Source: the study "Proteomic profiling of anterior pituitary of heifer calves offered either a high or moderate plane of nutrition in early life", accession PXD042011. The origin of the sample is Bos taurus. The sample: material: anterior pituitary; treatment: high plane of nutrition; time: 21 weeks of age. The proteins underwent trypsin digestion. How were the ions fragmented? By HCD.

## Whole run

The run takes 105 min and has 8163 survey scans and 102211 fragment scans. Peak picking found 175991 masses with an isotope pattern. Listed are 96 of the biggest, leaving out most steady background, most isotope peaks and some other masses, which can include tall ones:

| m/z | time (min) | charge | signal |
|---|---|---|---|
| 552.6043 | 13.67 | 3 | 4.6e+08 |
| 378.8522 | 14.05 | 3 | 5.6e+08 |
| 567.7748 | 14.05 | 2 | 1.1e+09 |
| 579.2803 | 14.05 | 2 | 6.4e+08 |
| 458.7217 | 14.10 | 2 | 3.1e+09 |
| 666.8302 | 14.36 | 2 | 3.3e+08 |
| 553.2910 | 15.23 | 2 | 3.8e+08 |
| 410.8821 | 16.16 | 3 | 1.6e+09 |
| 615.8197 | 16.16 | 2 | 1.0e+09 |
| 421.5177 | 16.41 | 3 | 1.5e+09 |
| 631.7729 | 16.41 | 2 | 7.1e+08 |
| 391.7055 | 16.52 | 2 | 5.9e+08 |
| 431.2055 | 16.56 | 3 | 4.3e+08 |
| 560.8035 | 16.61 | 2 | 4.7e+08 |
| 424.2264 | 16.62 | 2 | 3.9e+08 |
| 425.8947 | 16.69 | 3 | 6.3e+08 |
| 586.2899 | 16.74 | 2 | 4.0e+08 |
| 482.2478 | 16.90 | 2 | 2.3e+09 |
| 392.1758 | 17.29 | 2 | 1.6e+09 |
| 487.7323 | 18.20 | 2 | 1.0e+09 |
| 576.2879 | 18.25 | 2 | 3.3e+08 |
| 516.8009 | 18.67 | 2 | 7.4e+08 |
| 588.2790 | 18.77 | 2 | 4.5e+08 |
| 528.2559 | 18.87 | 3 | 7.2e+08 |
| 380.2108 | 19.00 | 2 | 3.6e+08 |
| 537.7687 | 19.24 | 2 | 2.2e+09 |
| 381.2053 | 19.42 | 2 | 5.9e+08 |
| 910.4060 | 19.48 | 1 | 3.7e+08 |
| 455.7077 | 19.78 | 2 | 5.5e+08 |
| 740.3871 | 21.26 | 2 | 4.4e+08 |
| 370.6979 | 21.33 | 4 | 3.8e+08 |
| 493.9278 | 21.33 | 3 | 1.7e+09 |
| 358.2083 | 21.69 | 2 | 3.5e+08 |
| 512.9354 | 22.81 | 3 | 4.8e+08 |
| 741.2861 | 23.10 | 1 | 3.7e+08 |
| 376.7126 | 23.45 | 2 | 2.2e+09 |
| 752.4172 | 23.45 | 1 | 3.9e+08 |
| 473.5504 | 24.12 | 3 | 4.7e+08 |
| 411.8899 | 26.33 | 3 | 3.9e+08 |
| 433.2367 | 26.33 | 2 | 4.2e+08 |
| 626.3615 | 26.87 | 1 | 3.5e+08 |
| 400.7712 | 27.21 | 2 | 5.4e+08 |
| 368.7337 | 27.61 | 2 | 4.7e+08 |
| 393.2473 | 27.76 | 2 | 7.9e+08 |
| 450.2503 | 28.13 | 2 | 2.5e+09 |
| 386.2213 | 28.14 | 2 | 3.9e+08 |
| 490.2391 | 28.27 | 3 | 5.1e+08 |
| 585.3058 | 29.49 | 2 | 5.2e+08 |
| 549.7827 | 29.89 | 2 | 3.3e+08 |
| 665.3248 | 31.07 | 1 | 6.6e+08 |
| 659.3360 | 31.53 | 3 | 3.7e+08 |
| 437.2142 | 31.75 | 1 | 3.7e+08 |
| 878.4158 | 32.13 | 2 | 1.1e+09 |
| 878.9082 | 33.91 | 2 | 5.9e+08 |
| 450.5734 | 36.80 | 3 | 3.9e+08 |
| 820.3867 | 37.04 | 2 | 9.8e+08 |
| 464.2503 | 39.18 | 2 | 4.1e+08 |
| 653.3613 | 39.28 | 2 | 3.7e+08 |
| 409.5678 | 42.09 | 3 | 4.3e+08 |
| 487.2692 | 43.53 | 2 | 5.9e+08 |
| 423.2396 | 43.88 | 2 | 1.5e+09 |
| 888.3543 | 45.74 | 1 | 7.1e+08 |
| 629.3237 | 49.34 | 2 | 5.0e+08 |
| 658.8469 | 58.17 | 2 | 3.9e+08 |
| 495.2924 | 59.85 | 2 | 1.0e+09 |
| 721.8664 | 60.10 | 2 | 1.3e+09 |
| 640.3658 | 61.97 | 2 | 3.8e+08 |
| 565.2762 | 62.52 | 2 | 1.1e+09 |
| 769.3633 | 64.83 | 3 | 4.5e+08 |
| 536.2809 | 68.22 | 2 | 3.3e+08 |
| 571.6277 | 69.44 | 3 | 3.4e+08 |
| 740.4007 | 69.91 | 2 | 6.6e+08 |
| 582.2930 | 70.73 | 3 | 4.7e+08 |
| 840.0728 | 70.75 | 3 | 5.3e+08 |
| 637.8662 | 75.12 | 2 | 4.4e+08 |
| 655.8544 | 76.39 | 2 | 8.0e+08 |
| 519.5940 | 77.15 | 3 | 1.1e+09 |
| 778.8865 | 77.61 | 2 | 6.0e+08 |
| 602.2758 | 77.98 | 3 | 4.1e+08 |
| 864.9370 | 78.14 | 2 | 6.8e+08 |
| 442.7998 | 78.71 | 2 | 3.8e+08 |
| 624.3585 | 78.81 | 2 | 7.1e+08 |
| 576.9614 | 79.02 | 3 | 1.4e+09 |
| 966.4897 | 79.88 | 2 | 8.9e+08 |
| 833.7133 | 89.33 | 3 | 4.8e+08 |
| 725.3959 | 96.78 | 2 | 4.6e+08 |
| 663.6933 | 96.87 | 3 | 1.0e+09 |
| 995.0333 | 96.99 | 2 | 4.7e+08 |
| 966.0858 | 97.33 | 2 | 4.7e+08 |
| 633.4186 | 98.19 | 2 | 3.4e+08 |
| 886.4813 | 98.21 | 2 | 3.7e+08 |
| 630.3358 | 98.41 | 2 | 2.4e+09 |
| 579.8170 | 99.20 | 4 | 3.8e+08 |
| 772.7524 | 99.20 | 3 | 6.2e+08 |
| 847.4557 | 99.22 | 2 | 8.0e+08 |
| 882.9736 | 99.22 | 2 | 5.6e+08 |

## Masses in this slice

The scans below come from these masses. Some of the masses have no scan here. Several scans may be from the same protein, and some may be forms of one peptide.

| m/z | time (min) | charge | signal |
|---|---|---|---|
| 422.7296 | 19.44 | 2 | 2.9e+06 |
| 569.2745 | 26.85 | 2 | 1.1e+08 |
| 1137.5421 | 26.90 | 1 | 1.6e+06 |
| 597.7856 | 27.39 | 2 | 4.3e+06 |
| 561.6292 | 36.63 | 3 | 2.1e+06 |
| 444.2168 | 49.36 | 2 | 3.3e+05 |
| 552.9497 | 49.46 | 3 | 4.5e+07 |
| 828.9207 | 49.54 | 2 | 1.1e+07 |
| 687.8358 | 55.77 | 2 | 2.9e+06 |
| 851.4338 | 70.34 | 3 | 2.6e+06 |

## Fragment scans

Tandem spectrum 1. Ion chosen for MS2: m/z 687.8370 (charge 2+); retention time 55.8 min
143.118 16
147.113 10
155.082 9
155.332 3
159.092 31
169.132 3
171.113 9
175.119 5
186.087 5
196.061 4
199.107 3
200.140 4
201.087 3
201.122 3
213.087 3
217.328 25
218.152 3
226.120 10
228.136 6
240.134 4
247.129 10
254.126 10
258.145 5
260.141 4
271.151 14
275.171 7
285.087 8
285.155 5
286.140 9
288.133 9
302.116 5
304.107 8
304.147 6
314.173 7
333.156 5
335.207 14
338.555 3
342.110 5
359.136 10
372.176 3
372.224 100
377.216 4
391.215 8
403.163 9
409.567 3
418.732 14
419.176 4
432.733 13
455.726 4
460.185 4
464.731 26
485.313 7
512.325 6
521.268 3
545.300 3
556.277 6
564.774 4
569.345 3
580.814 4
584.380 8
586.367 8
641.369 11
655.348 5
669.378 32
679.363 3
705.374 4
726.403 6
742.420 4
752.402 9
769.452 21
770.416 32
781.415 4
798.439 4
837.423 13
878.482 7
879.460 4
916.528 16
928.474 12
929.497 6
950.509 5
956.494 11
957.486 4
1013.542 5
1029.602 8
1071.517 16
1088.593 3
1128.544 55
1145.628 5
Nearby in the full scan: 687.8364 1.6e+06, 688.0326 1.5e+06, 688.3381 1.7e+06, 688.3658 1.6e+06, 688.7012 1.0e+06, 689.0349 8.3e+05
Matched peaks: 247.129: y2 +LD, 304.147: y3 +G, 419.176: y4 +D, 271.151: b2 +NR, 556.277: b5 +PTS, 770.416: b7 +IT, 956.494: b8 +W, 1071.517: b9 +D, 1128.544: b10 +G, 564.774: b10++, 286.140: y3-H2O, 254.126: b2-NH3, 752.402: b7-H2O, 742.420: a7, 359.136: int(WDG), 403.163: int(TWD), 460.185: int(TWDG), 159.092: imm W
Assignment: NRPTSITWDGLD
Est. probability: 99%
Protein: Phosphatidylethanolamine-binding protein 1 (PEBP1, P13696)

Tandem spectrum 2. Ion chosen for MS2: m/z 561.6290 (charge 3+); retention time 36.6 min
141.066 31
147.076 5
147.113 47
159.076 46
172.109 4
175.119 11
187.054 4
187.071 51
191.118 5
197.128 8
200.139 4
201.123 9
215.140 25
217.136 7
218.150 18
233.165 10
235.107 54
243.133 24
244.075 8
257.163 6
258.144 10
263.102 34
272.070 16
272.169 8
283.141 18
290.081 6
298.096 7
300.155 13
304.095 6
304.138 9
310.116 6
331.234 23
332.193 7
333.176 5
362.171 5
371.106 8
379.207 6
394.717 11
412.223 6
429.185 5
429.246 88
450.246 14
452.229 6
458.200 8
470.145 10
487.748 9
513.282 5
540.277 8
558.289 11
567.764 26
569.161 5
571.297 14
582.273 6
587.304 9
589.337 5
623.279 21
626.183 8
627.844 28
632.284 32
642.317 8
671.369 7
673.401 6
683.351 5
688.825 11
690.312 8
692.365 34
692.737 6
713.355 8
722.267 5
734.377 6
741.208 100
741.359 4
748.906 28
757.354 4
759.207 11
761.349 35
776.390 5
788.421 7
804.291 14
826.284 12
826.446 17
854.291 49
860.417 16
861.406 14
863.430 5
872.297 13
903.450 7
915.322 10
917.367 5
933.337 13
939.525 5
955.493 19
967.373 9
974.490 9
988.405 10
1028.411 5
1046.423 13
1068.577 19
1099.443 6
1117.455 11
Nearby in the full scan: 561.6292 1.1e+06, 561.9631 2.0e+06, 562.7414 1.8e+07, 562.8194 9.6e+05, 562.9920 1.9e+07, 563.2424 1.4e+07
Matched peaks: 147.113: y1 +K, 332.193: y3 +GQ, 429.246: y4 +P, 558.289: y5 +E, 671.369: y6 +L, 571.297: y10++, 627.844: y11++ +I, 692.365: y12++ +E, 748.906: y13++ +L, 187.071: b2 +GE, 300.155: b3 +L, 826.446: b7, 257.163: y2-H2O, 258.144: y2-NH3, 412.223: y4-NH3, 540.277: y5-H2O, 159.076: a2, 283.141: int(PGQ), 513.282: int(IQRD)
Assignment: GELEIQRDALEPGQK
Est. probability: 99%
Protein: Adenine phosphoribosyltransferase (APRT, Q56JW4)

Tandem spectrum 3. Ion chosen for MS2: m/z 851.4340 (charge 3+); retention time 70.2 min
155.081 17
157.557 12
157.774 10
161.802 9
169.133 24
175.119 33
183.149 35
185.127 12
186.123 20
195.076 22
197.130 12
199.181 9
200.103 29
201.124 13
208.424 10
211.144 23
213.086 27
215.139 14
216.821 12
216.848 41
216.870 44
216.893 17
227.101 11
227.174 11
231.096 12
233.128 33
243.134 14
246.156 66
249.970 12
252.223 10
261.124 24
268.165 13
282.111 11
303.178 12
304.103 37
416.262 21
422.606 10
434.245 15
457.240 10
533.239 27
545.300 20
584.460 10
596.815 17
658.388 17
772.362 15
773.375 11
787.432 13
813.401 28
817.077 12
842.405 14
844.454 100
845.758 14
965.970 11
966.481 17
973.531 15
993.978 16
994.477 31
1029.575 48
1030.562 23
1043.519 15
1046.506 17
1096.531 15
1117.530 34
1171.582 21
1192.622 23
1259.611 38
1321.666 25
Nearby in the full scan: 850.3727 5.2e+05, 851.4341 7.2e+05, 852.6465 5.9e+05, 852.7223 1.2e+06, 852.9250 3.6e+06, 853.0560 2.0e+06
Matched peaks: 175.119: y1 +R, 303.178: y2 +Q, 416.262: y3 +I, 545.300: y4 +E, 658.388: y5 +L, 787.432: y6 +E, 844.454: y7 +G, 1029.575: y9 +GK, 1192.622: y10 +Y, 596.815: y10++, 1321.666: y11 +E, 993.978: y17++, 1043.519: y18++ +V, 813.401: y22+++, 211.144: b2 +LP, 268.165: b3 +G, 1046.506: b10, 1117.530: b11 +A, 183.149: a2, 994.477: y17++ iso1
Assignment: LPGPTVC[+57.0215]ASYALEYGKGELEIQR as its M+1 isotope
Est. probability: 99%
Protein: Adenine phosphoribosyltransferase (APRT, Q56JW4)

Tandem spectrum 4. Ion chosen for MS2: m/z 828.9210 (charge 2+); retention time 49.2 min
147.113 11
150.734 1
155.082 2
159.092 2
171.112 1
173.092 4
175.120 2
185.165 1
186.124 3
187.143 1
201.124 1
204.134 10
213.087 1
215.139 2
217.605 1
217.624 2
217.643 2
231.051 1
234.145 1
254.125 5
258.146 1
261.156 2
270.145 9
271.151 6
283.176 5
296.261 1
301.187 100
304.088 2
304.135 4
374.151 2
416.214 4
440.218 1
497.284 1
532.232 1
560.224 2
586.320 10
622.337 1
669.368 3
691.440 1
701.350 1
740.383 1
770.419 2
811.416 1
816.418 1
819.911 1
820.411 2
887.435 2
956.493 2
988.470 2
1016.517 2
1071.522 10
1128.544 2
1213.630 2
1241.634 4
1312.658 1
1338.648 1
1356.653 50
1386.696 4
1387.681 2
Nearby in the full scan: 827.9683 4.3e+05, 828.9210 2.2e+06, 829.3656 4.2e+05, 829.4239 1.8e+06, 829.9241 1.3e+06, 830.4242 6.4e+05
Against scan 1, the neutral mass is about 282.17 Da heavier. The peaks in common include scan 1's b2, b7, b8, b9 and b10. Shifted by that mass: scan 1's y3 to 586.320 (y6 here), y4 to 701.350 (y7 here).
Matched peaks: 147.113: y1 +K, 204.134: y2 +G, 301.187: y3 +P, 416.214: y4 +D, 586.320: y6 +GL, 701.350: y7 +D, 988.470: y9 +TW, 1386.696: y13, 271.151: b2 +NR, 669.368: b6, 770.419: b7 +T, 956.493: b8 +W, 1071.522: b9 +D, 1128.544: b10 +G, 1241.634: b11 +L, 1356.653: b12 +D, 186.124: y2-H2O, 283.176: y3-H2O, 254.125: b2-NH3, 1338.648: b12-H2O, 1213.630: a11, 819.911: parent-H2O++, 820.411: parent-NH3++, 155.082: int(PG), 171.112: int(GL), 187.143: int(IT-CO), 201.124: int(SI), 213.087: int(DP), 215.139: int(IT), 159.092: imm W
Assignment: NRPTSITWDGLDPGK
Est. probability: 99%
Protein: Phosphatidylethanolamine-binding protein 1 (PEBP1, P13696)

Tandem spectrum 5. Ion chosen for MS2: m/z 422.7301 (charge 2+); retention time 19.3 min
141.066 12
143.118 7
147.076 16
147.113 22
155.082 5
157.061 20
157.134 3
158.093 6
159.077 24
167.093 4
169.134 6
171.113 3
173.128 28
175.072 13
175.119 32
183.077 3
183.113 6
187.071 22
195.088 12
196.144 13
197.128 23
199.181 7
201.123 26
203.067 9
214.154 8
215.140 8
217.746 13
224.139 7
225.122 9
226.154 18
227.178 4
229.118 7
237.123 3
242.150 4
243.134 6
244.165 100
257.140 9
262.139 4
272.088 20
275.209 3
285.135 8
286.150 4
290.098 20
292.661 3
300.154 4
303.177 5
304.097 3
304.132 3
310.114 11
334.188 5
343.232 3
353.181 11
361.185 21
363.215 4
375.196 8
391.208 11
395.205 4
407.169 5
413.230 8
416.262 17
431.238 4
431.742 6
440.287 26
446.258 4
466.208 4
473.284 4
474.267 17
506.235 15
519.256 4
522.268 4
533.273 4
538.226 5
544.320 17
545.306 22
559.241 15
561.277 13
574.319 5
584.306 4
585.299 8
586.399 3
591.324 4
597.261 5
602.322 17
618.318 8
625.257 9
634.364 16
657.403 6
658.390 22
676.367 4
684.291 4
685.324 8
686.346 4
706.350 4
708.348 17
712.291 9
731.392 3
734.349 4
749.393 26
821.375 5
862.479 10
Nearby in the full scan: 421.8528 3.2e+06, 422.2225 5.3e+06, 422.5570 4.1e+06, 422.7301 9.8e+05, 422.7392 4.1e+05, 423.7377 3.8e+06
Matched peaks: 175.119: y1 +R, 303.177: y2 +Q, 416.262: y3 +I, 545.306: y4 +E, 658.390: y5 +L, 187.071: b2 +GE, 300.154: b3 +L, 158.093: y1-NH3, 286.150: y2-NH3, 159.077: a2
Assignment: GELEIQR
Est. probability: 90%
Protein: Adenine phosphoribosyltransferase (APRT, Q56JW4)
Looks chimeric with: ISSDLDGHPVPK [z=3] - 147.113: y1, 201.123: b2, 244.165: y2, 343.232: y3, 440.287: y4, 634.364: y6, 749.393: y7, 862.479: y8

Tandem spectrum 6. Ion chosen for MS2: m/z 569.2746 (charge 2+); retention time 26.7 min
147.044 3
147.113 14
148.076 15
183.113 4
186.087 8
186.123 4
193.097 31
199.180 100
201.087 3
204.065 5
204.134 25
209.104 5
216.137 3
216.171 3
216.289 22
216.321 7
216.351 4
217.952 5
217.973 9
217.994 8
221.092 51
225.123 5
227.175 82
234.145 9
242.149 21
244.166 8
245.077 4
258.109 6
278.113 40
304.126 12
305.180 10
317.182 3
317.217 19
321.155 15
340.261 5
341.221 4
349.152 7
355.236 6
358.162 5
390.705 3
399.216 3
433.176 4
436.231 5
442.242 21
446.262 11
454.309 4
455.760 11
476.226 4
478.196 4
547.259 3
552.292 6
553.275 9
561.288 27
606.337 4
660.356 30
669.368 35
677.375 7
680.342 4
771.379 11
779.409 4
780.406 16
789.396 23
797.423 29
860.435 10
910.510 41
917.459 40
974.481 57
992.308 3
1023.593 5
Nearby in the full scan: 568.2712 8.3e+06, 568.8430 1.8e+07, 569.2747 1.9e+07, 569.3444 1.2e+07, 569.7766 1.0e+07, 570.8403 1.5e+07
Matched peaks: 147.113: y1 +K, 204.134: y2 +G, 317.217: y3 +L, 446.262: y4 +E, 561.288: y5 +D, 660.356: y6 +V, 789.396: y7 +E, 860.435: y8 +A, 917.459: y9 +G, 974.481: y10 +G, 221.092: b2 +YG, 278.113: b3 +G, 349.152: b4 +A, 478.196: b5 +E, 186.123: y2-H2O, 193.097: a2, 321.155: a4, 186.087: int(GGA), 258.109: int(GAE), 358.162: int(DEL)
Assignment: YGGAEVDELGK
Est. probability: 99%
Protein: Phosphatidylethanolamine-binding protein 1 (PEBP1, P13696)

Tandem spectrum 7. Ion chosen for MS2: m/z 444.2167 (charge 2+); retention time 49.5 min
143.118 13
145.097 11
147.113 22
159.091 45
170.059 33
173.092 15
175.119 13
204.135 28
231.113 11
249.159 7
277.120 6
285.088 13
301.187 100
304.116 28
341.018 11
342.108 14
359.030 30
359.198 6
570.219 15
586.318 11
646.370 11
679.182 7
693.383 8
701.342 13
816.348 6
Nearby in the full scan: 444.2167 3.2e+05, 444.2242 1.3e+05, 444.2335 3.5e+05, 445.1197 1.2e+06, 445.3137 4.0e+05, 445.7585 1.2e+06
Relative to scan 4, this peptide measures about 769.41 Da lighter. The peaks in common include that scan's y1, y2, y3, y6 and y7.
Matched peaks: 147.113: y1 +K, 204.135: y2 +G, 301.187: y3 +P, 586.318: y6 +GLD, 701.342: y7 +D, 159.091: imm W
Assignment: WDGLDPGK
Est. probability: 99%
Protein: Phosphatidylethanolamine-binding protein 1 (PEBP1, P13696)

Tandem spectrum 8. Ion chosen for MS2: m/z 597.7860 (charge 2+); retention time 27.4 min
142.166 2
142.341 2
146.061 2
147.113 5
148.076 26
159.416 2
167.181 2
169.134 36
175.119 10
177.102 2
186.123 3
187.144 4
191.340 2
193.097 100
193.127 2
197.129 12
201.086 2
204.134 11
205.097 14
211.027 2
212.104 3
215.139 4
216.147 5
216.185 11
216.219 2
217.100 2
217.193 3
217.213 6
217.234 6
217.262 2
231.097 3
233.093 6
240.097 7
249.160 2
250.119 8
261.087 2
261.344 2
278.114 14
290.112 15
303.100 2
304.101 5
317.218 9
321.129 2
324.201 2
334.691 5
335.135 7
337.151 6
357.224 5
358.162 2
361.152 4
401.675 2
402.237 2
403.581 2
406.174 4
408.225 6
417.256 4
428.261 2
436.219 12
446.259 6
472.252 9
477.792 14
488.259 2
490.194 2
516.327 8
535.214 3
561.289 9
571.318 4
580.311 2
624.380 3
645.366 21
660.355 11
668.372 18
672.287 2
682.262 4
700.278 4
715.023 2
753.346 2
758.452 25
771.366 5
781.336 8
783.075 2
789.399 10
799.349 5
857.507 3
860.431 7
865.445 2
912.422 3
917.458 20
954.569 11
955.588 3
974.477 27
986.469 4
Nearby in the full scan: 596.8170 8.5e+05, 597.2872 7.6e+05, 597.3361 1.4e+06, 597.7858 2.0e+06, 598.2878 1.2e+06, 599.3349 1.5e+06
Compared with scan 6, this peptide measures about 57.02 Da heavier. Recurring here: scan 6's y3, y4, y5, y6, y7, y8, y9 and y10. Moved by the same mass: scan 6's b2 to 278.114, b3 to 335.135, b4 to 406.174, b5 to 535.214.
Matched peaks: 147.113: y1 +K, 204.134: y2 +G, 317.218: y3 +L, 446.259: y4 +E, 561.289: y5 +D, 660.355: y6 +V, 789.399: y7 +E, 860.431: y8 +A, 917.458: y9 +G, 974.477: y10 +G, 278.114: b2 +[+57.0215]-YG, 335.135: b3 +G, 406.174: b4 +A, 535.214: b5 +E, 186.123: y2-H2O, 193.097: a1, 250.119: a2, 358.162: int(DEL)
Assignment: [+57.0215]-YGGAEVDELGK
Est. probability: 85%
Protein: Phosphatidylethanolamine-binding protein 1 (PEBP1, P13696)

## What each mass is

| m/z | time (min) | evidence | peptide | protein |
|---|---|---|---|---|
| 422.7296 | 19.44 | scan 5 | GELEIQR | APRT |
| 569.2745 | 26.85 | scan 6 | YGGAEVDELGK | PEBP1 |
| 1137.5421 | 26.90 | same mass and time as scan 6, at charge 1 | YGGAEVDELGK | PEBP1 |
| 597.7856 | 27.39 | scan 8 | [+57.0215]-YGGAEVDELGK | PEBP1 |
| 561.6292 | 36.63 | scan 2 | GELEIQRDALEPGQK | APRT |
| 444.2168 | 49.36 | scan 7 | WDGLDPGK | PEBP1 |
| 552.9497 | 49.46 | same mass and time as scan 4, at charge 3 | NRPTSITWDGLDPGK | PEBP1 |
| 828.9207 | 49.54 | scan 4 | NRPTSITWDGLDPGK | PEBP1 |
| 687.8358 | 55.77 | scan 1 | NRPTSITWDGLD | PEBP1 |
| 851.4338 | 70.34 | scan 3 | LPGPTVC[+57.0215]ASYALEYGKGELEIQR as its M+1 isotope | APRT |

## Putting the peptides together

- Scans 1, 4, 6, 7 and 8: 4 peptides of Phosphatidylethanolamine-binding protein 1 (PEBP1, P13696). These scans cover residues 29-39 and 48-62 of its 187 residues.
- Scans 2, 3 and 5: 3 peptides of Adenine phosphoribosyltransferase (APRT, Q56JW4). These scans cover residues 92-122 of its 180 residues.